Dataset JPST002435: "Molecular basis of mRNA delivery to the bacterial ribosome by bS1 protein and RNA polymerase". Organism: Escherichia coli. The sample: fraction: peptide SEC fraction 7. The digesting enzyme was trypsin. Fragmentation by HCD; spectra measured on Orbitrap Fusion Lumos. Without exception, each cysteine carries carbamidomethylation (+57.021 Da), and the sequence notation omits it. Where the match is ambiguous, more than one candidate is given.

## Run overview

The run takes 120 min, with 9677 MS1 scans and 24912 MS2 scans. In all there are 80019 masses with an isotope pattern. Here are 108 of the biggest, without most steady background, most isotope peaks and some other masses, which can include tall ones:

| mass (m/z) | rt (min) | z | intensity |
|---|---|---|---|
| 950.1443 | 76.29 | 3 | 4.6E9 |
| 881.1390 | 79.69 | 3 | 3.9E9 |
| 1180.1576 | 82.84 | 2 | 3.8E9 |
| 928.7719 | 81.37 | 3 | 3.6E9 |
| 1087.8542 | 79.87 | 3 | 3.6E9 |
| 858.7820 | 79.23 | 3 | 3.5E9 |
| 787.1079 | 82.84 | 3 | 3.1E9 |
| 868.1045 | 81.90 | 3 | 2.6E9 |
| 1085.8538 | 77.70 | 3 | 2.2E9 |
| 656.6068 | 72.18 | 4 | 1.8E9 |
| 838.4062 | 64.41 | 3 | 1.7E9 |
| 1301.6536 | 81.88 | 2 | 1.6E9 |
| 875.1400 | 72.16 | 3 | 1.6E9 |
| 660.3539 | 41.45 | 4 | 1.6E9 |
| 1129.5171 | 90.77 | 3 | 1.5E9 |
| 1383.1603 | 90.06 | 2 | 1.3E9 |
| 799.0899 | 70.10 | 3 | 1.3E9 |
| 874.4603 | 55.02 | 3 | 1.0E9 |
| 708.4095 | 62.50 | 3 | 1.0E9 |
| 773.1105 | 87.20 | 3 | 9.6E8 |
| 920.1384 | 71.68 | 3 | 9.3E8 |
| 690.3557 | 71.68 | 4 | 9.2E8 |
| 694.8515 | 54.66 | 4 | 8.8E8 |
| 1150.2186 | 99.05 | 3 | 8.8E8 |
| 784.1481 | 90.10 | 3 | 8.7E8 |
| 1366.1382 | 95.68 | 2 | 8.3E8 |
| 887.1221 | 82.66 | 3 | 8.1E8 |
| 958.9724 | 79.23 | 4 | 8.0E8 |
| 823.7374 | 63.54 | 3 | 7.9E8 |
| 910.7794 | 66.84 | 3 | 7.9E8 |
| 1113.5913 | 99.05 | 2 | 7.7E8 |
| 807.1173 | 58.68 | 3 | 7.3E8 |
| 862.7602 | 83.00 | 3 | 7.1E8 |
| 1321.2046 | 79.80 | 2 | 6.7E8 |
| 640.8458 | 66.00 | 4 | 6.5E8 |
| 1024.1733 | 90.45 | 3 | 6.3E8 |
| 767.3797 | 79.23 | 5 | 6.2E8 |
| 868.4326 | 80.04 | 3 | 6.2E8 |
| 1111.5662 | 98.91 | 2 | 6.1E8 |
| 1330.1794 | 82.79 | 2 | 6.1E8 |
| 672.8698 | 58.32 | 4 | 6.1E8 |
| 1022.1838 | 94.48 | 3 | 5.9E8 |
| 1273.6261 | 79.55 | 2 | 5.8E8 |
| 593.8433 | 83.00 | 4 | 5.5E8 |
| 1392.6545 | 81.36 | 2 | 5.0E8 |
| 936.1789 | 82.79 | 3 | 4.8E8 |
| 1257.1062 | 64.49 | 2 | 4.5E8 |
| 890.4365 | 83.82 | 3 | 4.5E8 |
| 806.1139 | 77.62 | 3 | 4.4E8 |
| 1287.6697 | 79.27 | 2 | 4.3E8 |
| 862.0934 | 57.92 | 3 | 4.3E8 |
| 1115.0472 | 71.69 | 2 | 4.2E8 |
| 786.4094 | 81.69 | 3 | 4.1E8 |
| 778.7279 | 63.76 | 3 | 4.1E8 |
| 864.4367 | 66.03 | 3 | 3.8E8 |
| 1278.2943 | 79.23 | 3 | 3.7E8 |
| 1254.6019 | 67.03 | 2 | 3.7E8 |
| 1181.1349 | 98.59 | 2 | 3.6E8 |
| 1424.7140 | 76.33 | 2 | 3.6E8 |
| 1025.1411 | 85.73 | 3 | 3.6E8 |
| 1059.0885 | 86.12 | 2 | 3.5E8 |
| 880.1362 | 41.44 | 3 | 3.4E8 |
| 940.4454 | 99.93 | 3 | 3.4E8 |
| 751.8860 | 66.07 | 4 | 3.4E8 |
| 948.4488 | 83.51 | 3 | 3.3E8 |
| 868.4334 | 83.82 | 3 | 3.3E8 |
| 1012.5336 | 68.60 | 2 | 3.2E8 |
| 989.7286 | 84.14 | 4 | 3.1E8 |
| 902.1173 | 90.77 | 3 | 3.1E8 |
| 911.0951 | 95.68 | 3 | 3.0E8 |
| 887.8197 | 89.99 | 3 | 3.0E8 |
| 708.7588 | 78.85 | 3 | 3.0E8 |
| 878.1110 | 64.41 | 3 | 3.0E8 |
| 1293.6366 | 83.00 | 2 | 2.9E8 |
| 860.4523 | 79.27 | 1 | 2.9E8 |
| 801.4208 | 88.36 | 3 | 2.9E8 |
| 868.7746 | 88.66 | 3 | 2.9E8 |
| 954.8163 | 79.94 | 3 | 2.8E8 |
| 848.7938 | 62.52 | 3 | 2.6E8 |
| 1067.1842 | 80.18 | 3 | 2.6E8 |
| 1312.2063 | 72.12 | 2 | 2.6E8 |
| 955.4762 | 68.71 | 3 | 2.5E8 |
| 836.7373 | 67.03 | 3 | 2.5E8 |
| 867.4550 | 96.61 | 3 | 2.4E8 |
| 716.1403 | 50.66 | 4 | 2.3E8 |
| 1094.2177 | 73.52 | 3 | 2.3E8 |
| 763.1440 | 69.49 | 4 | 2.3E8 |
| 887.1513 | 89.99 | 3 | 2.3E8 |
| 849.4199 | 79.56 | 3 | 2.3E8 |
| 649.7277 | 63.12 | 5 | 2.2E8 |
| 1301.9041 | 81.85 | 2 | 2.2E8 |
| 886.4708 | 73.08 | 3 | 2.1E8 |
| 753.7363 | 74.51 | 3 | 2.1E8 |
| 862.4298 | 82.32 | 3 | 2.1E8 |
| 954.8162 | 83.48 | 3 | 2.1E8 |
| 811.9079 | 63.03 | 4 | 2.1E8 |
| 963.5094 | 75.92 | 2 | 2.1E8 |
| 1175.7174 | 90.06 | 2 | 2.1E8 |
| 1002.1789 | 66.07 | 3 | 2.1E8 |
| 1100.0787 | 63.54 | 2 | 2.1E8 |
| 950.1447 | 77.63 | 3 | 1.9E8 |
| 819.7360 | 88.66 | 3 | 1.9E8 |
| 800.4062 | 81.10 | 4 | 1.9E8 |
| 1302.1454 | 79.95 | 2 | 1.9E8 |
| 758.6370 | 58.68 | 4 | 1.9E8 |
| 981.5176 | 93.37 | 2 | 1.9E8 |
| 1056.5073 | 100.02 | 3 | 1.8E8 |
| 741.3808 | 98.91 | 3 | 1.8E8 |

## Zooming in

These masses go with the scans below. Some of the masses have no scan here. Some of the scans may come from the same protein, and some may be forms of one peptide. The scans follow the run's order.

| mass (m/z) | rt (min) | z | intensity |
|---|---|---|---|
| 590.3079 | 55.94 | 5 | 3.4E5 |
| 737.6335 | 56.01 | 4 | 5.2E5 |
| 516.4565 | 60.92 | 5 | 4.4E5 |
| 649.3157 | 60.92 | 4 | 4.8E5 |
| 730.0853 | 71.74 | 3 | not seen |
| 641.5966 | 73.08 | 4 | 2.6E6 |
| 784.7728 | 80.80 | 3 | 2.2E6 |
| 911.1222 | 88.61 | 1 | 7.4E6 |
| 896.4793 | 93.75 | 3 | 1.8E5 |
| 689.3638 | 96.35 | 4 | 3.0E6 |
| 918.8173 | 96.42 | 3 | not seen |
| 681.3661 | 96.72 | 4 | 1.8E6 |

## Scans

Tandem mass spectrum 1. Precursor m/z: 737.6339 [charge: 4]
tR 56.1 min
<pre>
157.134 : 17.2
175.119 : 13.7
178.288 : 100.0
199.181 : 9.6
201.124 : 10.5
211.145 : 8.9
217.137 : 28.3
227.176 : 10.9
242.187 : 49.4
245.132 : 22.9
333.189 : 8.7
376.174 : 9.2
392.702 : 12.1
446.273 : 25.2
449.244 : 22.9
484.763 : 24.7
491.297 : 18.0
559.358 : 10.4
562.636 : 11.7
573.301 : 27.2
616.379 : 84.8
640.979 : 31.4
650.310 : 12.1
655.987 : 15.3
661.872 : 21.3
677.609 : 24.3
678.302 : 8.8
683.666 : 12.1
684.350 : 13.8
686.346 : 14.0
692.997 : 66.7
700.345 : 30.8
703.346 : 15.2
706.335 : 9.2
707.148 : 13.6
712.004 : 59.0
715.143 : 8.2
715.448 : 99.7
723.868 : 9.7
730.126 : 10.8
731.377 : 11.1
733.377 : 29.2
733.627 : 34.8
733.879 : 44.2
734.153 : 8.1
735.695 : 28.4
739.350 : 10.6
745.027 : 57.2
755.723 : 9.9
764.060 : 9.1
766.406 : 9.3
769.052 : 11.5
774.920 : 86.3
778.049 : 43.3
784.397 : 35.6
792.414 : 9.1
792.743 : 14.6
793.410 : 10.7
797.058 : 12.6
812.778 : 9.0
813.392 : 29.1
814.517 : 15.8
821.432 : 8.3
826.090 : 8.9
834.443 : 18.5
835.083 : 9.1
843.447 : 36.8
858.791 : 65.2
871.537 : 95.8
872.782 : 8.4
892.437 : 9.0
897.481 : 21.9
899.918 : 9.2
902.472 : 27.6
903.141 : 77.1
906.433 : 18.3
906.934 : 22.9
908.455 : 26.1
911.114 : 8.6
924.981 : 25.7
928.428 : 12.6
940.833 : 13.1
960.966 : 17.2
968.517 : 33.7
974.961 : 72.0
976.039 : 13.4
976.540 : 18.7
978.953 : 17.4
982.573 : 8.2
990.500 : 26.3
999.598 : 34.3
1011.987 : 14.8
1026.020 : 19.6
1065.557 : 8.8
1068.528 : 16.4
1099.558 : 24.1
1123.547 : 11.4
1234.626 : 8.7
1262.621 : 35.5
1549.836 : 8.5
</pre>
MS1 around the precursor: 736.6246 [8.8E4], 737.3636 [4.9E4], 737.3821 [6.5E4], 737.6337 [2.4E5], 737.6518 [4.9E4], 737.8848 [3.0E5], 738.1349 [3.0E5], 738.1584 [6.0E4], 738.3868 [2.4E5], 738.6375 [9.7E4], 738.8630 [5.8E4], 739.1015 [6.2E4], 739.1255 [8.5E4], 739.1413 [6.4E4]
Peak annotations: 175.12 y1, 199.18 IL-CO internal, 211.15 LP internal, 227.18 IL internal, 333.19 y3, 392.70 b8^2, 446.27 y4, 449.24 b9^2, 484.76 b10^2, 491.30 y10-H2O^2, 559.36 y5, 562.64 y15^3, 573.30 b5, 616.38 y6, 650.31 b17^3, 661.87 y12^2, 678.30 PEWHQ internal, 684.35 y18^3, 693.00 b18^3, 700.35 b13^2, 712.00 b19^3, 715.45 y7, 733.38 p-NH3^4, 733.63 p-NH3^4+i, 733.88 p-NH3^4+2i, 745.03 b20^3, 766.41 y14-NH3^2, 774.92 y14^2, 778.05 b21^3, 784.40 b8, 792.41 y22^3, 792.74 y22^3+i, 797.06 b22^3, 813.39 b15^2, 814.52 y8, 834.44 y15-H2O^2, 843.45 y15^2, 871.54 y9, 897.48 b9, 906.43 b16^2, 906.93 b16^2+i, 924.98 y16^2, 968.52 b10, 974.96 b17^2, 982.57 y10-NH3, 990.50 y17^2, 999.60 y10, 1026.02 y18^2, 1099.56 b11, 1234.63 a12, 1262.62 b12
Candidate: SRDTLPGGLAMYHPEWHQGVVGILASR (prob. 99%)

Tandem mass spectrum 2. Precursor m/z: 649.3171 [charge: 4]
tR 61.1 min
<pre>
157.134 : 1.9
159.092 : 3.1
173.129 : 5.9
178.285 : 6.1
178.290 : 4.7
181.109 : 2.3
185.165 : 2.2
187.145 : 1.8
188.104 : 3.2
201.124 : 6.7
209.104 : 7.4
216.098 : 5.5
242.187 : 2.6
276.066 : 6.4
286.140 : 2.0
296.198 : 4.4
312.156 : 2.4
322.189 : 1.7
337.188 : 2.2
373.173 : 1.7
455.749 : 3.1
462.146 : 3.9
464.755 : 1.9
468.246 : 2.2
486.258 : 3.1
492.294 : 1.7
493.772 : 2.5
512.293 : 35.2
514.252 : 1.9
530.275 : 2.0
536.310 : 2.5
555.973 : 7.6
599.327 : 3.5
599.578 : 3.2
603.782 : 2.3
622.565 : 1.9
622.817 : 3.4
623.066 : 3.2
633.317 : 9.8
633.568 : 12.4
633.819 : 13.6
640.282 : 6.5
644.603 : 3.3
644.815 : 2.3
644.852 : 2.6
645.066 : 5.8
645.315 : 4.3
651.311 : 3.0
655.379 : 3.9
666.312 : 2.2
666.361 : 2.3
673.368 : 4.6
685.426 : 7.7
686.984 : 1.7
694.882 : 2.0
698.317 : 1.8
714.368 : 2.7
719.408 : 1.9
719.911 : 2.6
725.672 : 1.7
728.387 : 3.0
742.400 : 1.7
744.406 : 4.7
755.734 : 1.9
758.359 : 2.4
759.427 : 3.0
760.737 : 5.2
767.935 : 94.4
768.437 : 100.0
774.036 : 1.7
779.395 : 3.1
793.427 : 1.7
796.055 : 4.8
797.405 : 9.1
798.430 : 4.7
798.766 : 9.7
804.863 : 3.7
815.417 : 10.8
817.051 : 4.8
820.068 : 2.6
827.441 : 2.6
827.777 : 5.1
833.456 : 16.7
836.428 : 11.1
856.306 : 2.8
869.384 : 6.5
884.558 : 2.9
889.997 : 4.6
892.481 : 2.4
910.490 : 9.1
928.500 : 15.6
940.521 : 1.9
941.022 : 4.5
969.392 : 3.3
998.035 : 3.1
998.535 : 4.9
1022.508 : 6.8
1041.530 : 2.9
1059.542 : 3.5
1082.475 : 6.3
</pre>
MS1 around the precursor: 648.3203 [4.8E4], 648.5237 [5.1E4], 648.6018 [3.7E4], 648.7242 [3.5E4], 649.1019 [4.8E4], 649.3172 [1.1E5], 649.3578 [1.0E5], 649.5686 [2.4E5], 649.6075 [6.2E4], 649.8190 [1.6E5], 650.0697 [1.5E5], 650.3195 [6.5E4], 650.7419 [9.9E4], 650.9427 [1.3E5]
Peak annotations: 181.11 a2, 209.10 b2, 322.19 b3, 337.19 y5^2, 492.29 b5, 493.77 y8^2, 536.31 y4, 633.32 p-CH4SO^4, 633.57 p-CH4SO^4+i, 633.82 p-CH4SO^4+2i, 644.82 p-H2O^4, 645.07 p-NH3^4, 645.32 p-NH3^4+i, 673.37 y5, 686.98 b18^3, 744.41 y6, 758.36 y19^3, 796.06 y20^3, 804.86 b14^2, 869.38 b15^2
Candidate: HAIVAITEHM[Oxidation]CDVDELAHFIEK (prob. 90%)

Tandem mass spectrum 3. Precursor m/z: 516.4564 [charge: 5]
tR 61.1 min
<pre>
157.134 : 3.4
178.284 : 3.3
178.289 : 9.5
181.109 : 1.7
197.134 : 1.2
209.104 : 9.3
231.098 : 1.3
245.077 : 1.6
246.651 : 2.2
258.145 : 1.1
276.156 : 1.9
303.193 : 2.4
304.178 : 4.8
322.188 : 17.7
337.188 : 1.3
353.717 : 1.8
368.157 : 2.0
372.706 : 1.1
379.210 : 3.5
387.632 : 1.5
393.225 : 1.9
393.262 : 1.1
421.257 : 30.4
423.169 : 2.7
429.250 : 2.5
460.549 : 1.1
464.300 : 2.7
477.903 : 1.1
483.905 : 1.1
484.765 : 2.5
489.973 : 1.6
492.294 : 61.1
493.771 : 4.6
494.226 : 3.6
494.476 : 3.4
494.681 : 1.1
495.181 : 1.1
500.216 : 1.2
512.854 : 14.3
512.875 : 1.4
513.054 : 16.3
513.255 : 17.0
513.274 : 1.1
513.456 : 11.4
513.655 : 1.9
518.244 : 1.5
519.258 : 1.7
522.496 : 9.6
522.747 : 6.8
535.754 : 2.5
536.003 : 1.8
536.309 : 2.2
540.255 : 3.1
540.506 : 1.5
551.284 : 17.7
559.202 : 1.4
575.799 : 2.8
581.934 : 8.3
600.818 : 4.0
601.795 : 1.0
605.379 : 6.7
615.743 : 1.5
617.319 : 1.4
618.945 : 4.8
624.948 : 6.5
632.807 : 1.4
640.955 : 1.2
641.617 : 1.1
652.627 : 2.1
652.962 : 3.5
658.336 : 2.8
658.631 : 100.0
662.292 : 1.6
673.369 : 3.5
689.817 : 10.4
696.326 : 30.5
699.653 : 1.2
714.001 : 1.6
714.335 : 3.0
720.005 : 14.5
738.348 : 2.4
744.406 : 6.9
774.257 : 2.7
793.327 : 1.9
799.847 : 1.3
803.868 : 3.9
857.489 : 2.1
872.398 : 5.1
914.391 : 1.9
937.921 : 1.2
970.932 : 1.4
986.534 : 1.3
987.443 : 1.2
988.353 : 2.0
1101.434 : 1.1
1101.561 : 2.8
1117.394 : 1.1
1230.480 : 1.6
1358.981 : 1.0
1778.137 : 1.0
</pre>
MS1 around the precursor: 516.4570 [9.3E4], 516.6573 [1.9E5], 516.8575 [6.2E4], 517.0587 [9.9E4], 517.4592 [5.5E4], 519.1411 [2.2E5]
Relative to scan 2, the neutral mass is about 15.99 Da lighter. Shared peaks include scan 2's b2, b3, b5, y4, y5, y5^2, y6 and y8^2.
Peak annotations: 181.11 a2, 209.10 b2, 231.10 TE internal, 245.08 DE internal, 246.65 b5^2, 258.15 y2-H2O, 276.16 y2, 303.19 b6^2, 304.18 b3-H2O, 322.19 b3, 337.19 y5^2, 353.72 b7^2, 368.16 TEH internal, 372.71 y6^2, 393.26 a4, 421.26 b4, 429.25 y7^2, 464.30 a5, 484.77 y8-H2O^2, 492.29 b5, 493.77 y8^2, 512.85 p-H2O^5, 513.05 p-NH3^5, 513.26 p-NH3^5+i, 513.46 p-NH3^5+2i, 513.66 p-NH3^5+3i, 536.31 y4, 551.28 y9^2, 581.93 y14^3, 600.82 y10^2, 605.38 b6, 624.95 y15^3, 658.34 y11^2, 658.63 y16^3, 673.37 y5, 689.82 b12^2, 696.33 y17^3, 720.01 y18^3, 738.35 y12^2, 744.41 y6, 803.87 y13^2, 857.49 y7, 872.40 y14^2, 986.53 y8, 987.44 y16^2, 1101.56 y9
Candidate: HAIVAITEHMCDVDELAHFIEK (prob. 99%)

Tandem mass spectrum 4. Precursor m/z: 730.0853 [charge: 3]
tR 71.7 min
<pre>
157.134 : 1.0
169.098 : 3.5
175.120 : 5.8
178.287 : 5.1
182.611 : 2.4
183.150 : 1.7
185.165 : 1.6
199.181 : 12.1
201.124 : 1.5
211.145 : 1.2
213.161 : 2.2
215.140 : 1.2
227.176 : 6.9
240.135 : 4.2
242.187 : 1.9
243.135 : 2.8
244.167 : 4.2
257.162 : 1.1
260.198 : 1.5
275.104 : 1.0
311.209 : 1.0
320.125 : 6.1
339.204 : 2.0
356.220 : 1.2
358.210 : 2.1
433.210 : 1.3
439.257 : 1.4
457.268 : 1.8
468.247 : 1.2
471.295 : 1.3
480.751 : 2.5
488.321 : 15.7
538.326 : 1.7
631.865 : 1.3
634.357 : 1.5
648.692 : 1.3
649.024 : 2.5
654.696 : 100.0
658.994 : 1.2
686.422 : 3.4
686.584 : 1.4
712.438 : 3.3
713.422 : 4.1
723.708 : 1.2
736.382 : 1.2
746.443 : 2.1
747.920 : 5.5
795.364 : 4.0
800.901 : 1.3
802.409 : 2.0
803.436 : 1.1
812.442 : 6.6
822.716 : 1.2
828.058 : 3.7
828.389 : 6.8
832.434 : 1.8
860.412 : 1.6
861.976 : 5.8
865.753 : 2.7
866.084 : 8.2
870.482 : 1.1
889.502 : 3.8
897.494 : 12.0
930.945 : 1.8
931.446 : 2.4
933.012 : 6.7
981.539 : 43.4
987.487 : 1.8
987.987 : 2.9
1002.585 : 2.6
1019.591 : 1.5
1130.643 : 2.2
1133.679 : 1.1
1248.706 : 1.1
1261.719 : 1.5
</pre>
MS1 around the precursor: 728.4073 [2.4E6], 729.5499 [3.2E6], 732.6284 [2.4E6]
Peak annotations: 199.18 a2, 227.18 b2, 240.14 PAA internal, 242.19 y2-H2O, 244.17 y5^2, 260.20 y2, 339.20 PAAV internal, 468.25 PAAVE internal, 634.36 y12^2, 654.70 y20^3, 746.44 y8, 747.92 y15^2, 803.44 y16-H2O^2, 812.44 y16^2, 861.98 y17^2, 889.50 y9, 897.49 y18^2, 933.01 y19^2, 981.54 y20^2, 1002.59 y10, 1130.64 y11
Candidate: LIPAAVEGGLHQIE[Methyl]TASGAVLK (prob. 90%)

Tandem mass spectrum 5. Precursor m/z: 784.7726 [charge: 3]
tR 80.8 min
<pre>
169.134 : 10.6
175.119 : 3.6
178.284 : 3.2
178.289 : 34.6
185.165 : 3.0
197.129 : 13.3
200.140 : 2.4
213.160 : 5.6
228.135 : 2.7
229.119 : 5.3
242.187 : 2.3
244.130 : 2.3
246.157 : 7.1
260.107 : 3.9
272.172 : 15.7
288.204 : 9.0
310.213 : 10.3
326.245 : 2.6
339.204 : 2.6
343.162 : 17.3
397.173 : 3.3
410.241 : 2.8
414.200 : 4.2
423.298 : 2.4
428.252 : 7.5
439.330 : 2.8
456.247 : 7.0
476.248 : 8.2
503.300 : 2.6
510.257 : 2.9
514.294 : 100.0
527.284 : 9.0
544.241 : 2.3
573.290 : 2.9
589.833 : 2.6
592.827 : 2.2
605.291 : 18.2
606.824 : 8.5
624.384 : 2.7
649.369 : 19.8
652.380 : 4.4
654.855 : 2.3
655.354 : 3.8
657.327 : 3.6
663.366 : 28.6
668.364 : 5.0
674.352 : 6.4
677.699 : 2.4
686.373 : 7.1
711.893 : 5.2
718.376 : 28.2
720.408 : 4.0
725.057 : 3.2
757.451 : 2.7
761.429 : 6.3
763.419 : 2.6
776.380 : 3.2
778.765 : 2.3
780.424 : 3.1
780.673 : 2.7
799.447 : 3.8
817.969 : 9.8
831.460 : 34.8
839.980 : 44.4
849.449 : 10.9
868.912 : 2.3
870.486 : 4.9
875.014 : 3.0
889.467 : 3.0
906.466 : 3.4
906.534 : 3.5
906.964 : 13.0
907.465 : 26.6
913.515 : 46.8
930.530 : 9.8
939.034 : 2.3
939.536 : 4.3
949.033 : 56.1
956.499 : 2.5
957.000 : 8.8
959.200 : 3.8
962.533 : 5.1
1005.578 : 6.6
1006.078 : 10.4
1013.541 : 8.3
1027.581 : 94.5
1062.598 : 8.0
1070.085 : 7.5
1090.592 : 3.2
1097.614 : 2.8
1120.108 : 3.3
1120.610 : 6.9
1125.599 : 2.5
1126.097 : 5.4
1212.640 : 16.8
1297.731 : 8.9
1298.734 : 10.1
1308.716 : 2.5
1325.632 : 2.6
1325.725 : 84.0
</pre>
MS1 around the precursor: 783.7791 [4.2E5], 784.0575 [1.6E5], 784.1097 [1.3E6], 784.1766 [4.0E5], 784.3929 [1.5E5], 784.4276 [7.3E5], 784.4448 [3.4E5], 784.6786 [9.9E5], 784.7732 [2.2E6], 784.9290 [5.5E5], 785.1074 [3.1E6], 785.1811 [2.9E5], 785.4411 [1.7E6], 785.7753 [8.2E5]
Peak annotations: 169.13 PV-CO internal, 175.12 y1, 185.17 VL-CO internal, 197.13 PV internal, 200.14 NL-CO internal, 213.16 VL internal, 228.14 NL internal, 229.12 b2, 246.16 y2, 310.21 IPV internal, 326.25 VLL internal, 343.16 b3, 414.20 DNLA internal, 423.30 IPVL internal, 428.25 a4, 456.25 b4, 476.25 y4, 510.26 b5-NH3, 514.29 y9^2, 527.28 b5, 605.29 y5, 606.82 b11^2, 652.38 PLRDGI internal, 654.86 b12-NH3^2, 657.33 b6-NH3, 663.37 b12^2, 674.35 b6, 711.89 b13^2, 718.38 y6, 761.43 b14^2, 778.77 p-H2O^3, 817.97 b15^2, 831.46 y7, 839.98 y15^2, 913.52 y16^2, 930.53 y8, 939.03 b17^2, 939.54 b17^2+i, 949.03 y17^2, 1005.58 y18^2, 1006.08 y18^2+i, 1027.58 y9, 1062.60 y19^2, 1120.11 y20^2, 1120.61 y20^2+i, 1212.64 b11, 1297.73 a12, 1298.73 a12+i, 1325.73 b12
Candidate: LDNLAFPLRDGIPVLLETEAR (prob. 99%)

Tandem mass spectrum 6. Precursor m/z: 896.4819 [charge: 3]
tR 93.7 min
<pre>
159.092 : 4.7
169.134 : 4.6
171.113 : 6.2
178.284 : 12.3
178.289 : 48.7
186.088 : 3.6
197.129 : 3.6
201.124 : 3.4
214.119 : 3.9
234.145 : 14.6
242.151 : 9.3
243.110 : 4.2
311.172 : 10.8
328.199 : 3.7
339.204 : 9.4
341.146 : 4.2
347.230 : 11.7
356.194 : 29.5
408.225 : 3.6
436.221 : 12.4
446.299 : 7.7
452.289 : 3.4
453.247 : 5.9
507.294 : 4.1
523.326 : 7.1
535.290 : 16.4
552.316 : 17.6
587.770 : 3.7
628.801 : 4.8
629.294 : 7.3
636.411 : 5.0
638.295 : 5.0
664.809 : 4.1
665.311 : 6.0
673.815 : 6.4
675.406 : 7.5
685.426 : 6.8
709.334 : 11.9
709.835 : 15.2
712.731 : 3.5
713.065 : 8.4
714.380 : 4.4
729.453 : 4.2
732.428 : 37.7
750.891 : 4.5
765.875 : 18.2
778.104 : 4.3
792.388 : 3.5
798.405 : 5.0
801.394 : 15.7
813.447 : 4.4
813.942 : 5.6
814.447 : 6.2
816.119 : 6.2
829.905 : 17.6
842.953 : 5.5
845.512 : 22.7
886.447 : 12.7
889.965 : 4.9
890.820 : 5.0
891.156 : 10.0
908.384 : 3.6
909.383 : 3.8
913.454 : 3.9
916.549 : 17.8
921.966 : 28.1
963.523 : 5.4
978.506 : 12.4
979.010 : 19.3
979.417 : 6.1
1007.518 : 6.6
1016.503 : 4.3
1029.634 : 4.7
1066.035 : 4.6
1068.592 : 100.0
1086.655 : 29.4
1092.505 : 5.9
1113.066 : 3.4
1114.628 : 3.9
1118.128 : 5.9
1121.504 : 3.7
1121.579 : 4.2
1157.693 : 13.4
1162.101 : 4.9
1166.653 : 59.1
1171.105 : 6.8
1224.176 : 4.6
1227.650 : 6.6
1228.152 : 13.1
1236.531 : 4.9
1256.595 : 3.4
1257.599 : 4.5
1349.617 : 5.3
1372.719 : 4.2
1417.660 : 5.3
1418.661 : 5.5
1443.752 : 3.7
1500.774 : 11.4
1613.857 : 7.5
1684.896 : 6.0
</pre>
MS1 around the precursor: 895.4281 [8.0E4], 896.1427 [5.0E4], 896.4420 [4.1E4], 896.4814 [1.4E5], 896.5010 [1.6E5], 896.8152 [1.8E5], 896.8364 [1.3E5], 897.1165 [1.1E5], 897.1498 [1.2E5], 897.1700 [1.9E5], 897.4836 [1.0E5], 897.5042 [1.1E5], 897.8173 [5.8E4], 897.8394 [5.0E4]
Peak annotations: 234.15 y2, 242.15 LAG internal, 347.23 y3, 446.30 y4, 587.77 b10^2, 629.29 b11-H2O^2, 638.30 b11^2, 664.81 b12-H2O^2, 665.31 b12-H2O^2+i, 673.82 b12^2, 675.41 y6, 709.33 b13^2, 709.84 b13^2+i, 732.43 y7, 765.88 b14^2, 792.39 b15-H2O^2, 801.39 b15^2, 829.91 b16^2, 845.51 y8, 886.45 b17^2, 913.45 b18-NH3^2, 916.55 y9, 921.97 b18^2, 978.51 b19^2, 979.01 b19^2+i, 1029.63 y10, 1086.66 y11, 1113.07 b22-NH3^2, 1121.58 b22^2, 1157.69 y12, 1162.10 b23-H2O^2, 1171.11 b23^2, 1227.65 b24^2, 1228.15 b24^2+i, 1417.66 b13, 1418.66 b13+i
Candidate: NPFHPFATFDTAALAGLALGQTVLSK (prob. 95%)

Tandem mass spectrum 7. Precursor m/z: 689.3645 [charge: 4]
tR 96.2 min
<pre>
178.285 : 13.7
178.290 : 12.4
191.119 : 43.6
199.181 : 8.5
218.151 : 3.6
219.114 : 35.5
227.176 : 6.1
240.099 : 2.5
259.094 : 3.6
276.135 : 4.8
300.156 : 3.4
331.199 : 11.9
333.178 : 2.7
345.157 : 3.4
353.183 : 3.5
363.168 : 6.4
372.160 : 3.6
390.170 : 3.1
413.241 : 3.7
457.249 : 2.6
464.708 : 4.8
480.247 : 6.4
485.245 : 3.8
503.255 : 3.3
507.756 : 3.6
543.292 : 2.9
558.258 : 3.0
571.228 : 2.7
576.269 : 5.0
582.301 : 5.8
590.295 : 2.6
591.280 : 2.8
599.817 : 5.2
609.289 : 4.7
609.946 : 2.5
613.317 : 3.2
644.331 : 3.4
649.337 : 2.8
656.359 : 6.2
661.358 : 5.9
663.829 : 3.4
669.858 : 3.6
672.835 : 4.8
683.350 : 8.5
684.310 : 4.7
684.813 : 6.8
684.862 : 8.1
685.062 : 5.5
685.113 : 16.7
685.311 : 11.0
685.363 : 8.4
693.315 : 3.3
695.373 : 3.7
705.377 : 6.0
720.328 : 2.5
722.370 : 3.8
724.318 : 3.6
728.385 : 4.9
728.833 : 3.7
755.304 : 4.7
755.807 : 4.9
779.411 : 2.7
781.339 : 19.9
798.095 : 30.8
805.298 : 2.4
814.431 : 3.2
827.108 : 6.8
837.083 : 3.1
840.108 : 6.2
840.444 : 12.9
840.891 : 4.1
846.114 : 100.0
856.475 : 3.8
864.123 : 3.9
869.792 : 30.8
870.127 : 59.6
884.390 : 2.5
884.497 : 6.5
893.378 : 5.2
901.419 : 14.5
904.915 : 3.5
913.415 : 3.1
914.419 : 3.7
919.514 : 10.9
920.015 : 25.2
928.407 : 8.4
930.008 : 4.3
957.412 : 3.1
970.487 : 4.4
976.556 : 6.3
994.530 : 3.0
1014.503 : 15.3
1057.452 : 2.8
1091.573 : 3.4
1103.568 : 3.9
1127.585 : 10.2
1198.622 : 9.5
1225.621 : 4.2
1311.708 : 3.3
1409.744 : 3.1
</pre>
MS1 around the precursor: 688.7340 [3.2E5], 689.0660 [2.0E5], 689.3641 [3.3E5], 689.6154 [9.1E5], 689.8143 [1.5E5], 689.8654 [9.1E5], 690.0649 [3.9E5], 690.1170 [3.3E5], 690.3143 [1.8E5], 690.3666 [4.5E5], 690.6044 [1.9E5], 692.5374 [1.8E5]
Peak annotations: 191.12 a2, 199.18 LL-CO internal, 219.11 b2, 227.18 LL internal, 276.14 b3, 331.20 y3, 345.16 b4-H2O, 363.17 b4, 507.76 y9^2, 582.30 y6, 599.82 y11^2, 656.36 y12^2, 663.83 b13-H2O^2, 672.84 b13^2, 683.35 y7, 684.86 p-H2O^4, 685.11 p-NH3^4, 685.36 p-NH3^4+i, 722.37 b14^2, 798.10 y22^3, 814.43 b16^2, 827.11 y23^3, 846.11 y24^3, 856.48 y16^2, 869.79 y25^3, 870.13 y25^3+i, 884.39 y8-NH3, 901.42 y8, 930.01 y17^2, 994.53 y18^2, 1014.50 y9, 1091.57 y20^2, 1127.59 y10, 1198.62 y11, 1311.71 y12
Candidate: FAGSPLGHEFTSLVLALLW[Dioxidation]TGGHPSK (prob. 90%)

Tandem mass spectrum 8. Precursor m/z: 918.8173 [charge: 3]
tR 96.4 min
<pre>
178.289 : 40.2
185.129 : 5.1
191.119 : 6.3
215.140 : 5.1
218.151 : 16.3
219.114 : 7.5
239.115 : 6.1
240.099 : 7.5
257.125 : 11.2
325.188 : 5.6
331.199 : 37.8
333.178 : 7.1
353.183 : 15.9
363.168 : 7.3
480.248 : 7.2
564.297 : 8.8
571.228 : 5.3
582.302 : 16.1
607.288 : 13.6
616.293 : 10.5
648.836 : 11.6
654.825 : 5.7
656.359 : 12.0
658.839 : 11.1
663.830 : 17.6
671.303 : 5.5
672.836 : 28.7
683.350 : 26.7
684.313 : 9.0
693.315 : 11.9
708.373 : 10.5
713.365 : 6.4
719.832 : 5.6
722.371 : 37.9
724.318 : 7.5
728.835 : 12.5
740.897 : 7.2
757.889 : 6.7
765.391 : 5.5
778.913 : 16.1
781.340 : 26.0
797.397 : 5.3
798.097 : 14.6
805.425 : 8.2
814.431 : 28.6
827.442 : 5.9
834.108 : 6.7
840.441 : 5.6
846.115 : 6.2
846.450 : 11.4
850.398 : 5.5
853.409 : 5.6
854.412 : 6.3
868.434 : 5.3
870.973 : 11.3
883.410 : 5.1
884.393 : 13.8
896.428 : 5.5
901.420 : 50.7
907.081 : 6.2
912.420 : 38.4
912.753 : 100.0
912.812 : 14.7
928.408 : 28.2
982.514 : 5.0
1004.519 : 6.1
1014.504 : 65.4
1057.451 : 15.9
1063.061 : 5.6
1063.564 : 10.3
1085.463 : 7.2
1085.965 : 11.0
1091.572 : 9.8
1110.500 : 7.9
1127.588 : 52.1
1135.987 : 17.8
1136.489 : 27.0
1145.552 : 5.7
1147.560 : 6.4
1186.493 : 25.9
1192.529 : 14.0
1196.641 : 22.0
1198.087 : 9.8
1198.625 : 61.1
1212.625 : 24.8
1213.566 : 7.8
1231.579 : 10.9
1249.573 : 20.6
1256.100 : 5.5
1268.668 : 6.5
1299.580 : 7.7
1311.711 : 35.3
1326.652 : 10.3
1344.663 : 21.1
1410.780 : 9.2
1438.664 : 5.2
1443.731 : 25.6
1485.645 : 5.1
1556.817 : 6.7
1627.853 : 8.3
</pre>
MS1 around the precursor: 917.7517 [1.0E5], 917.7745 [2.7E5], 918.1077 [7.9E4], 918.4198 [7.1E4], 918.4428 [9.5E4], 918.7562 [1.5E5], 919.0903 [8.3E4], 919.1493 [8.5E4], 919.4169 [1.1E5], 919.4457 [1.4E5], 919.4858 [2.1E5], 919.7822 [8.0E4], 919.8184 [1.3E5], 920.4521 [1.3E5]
The same neutral mass as scan 7, at another charge and at about the same time. Recurring here: that scan's y8, y9, y10, y11, y12, y12^2, y20^2 and y24^3.
Peak annotations: 185.13 LA internal, 191.12 a2, 219.11 b2, 331.20 y3, 363.17 b4, 564.30 y10^2, 582.30 y6, 607.29 b12-H2O^2, 616.29 b12^2, 656.36 y12^2, 663.83 b13-H2O^2, 672.84 b13^2, 683.35 y7, 713.37 b14-H2O^2, 722.37 b14^2, 778.91 b15^2, 805.43 b16-H2O^2, 814.43 b16^2, 846.12 y24^3, 846.45 y24^3+i, 868.43 a9, 870.97 b17^2, 883.41 y8-H2O, 884.39 y8-NH3, 896.43 b9, 901.42 y8, 912.81 p-H2O^3, 1014.50 y9, 1063.06 y19^2, 1063.56 y19^2+i, 1091.57 y20^2, 1127.59 y10, 1196.64 y22^2, 1198.63 y11, 1212.63 b23^2, 1213.57 b12-H2O, 1231.58 b12, 1268.67 y24^2, 1311.71 y12, 1326.65 b13-H2O, 1344.66 b13, 1410.78 y13, 1443.73 b14, 1556.82 b15, 1627.85 b16
Candidate: FAGSPLGHEFTSLVLALLW[Dioxidation]TGGHPSK (prob. 90%)

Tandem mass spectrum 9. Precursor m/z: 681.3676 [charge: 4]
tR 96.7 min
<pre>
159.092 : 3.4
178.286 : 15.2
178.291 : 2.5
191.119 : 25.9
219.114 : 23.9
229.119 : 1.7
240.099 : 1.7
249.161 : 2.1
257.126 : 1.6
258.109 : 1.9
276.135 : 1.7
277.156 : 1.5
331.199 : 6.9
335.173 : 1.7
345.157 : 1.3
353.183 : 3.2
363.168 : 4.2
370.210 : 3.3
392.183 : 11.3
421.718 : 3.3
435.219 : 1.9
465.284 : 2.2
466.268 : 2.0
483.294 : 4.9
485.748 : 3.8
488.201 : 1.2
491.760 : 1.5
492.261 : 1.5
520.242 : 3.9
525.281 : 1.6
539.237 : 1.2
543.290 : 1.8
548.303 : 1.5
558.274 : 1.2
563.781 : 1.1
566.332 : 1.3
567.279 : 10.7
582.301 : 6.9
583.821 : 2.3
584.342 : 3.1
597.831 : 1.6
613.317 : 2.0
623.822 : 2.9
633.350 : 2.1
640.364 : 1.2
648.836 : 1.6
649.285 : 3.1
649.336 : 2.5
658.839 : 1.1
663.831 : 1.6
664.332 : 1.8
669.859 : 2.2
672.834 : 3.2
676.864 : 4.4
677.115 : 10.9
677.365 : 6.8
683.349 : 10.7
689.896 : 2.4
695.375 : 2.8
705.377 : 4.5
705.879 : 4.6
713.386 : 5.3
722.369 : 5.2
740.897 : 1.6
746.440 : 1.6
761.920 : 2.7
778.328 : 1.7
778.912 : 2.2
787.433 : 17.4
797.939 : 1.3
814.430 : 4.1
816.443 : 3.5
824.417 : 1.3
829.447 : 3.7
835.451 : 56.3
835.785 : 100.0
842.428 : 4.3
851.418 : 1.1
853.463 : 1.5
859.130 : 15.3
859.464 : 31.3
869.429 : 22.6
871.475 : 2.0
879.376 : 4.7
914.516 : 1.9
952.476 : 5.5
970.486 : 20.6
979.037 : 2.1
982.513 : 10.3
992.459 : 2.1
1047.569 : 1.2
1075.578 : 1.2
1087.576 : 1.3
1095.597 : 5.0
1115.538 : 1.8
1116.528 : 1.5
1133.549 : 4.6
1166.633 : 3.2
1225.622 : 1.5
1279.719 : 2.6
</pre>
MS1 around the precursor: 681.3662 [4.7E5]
Against scan 7, this peptide measures about 31.99 Da lighter. Recurring here: that scan's b3, b4, b13^2, b14^2, b16^2, y3, y6 and y7. Shifted by that mass, divided by the ion's charge: scan 7's y8 to 869.43, y9 to 982.51, y9^2 to 491.76, y10 to 1095.60, y11 to 1166.63.
Peak annotations: 159.09 imm W, 191.12 a2, 219.11 b2, 276.14 b3, 331.20 y3, 335.17 a4, 345.16 b4-H2O, 363.17 b4, 435.22 y8^2, 491.76 y9^2, 492.26 y9^2+i, 525.28 y5, 548.30 y10^2, 582.30 y6, 583.82 y11^2, 640.36 y12^2, 663.83 b13-H2O^2, 664.33 b13-H2O^2+i, 672.83 b13^2, 676.86 p-H2O^4, 677.12 p-NH3^4, 677.37 p-NH3^4+i, 683.35 y7, 689.90 y13^2, 722.37 b14^2, 746.44 y14^2, 778.91 b15^2, 787.43 y22^3, 814.43 b16^2, 816.44 y23^3, 835.45 y24^3, 835.79 y24^3+i, 851.42 y8-H2O, 859.13 y25^3, 859.46 y25^3+i, 869.43 y8, 982.51 y9, 1075.58 y20^2, 1095.60 y10, 1166.63 y11, 1279.72 y12
Candidate: FAGSPLGHEFTSLVLALLWTGGHPSK (prob. 99%)

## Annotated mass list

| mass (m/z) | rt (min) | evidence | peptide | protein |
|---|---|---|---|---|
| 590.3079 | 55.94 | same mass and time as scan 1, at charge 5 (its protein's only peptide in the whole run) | SRDTLPGGLAMYHPEWHQGVVGILASR | recJ (rests on one peptide) |
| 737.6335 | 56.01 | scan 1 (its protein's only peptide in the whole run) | SRDTLPGGLAMYHPEWHQGVVGILASR | recJ (rests on one peptide) |
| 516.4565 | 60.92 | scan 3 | HAIVAITEHMCDVDELAHFIEK | pfkA |
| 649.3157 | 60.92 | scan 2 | HAIVAITEHM[Oxidation]CDVDELAHFIEK | pfkA |
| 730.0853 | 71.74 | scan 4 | LIPAAVEGGLHQIE[Methyl]TASGAVLK | ahpF |
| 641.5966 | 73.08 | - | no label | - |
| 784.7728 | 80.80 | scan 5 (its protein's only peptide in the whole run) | LDNLAFPLRDGIPVLLETEAR | ycaR (rests on one peptide) |
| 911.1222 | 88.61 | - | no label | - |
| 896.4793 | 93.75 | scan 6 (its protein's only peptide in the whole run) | NPFHPFATFDTAALAGLALGQTVLSK | rnt (rests on one peptide) |
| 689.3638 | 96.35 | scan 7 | FAGSPLGHEFTSLVLALLW[Dioxidation]TGGHPSK | ahpF |
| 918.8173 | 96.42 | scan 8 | FAGSPLGHEFTSLVLALLW[Dioxidation]TGGHPSK | ahpF |
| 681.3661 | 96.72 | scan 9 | FAGSPLGHEFTSLVLALLWTGGHPSK | ahpF |

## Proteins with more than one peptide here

- Scans 4, 7, 8 and 9: 2 peptides of Alkyl hydroperoxide reductase subunit F (ahpF, P35340). These scans cover residues 78-103 and 293-314 of its 521 residues.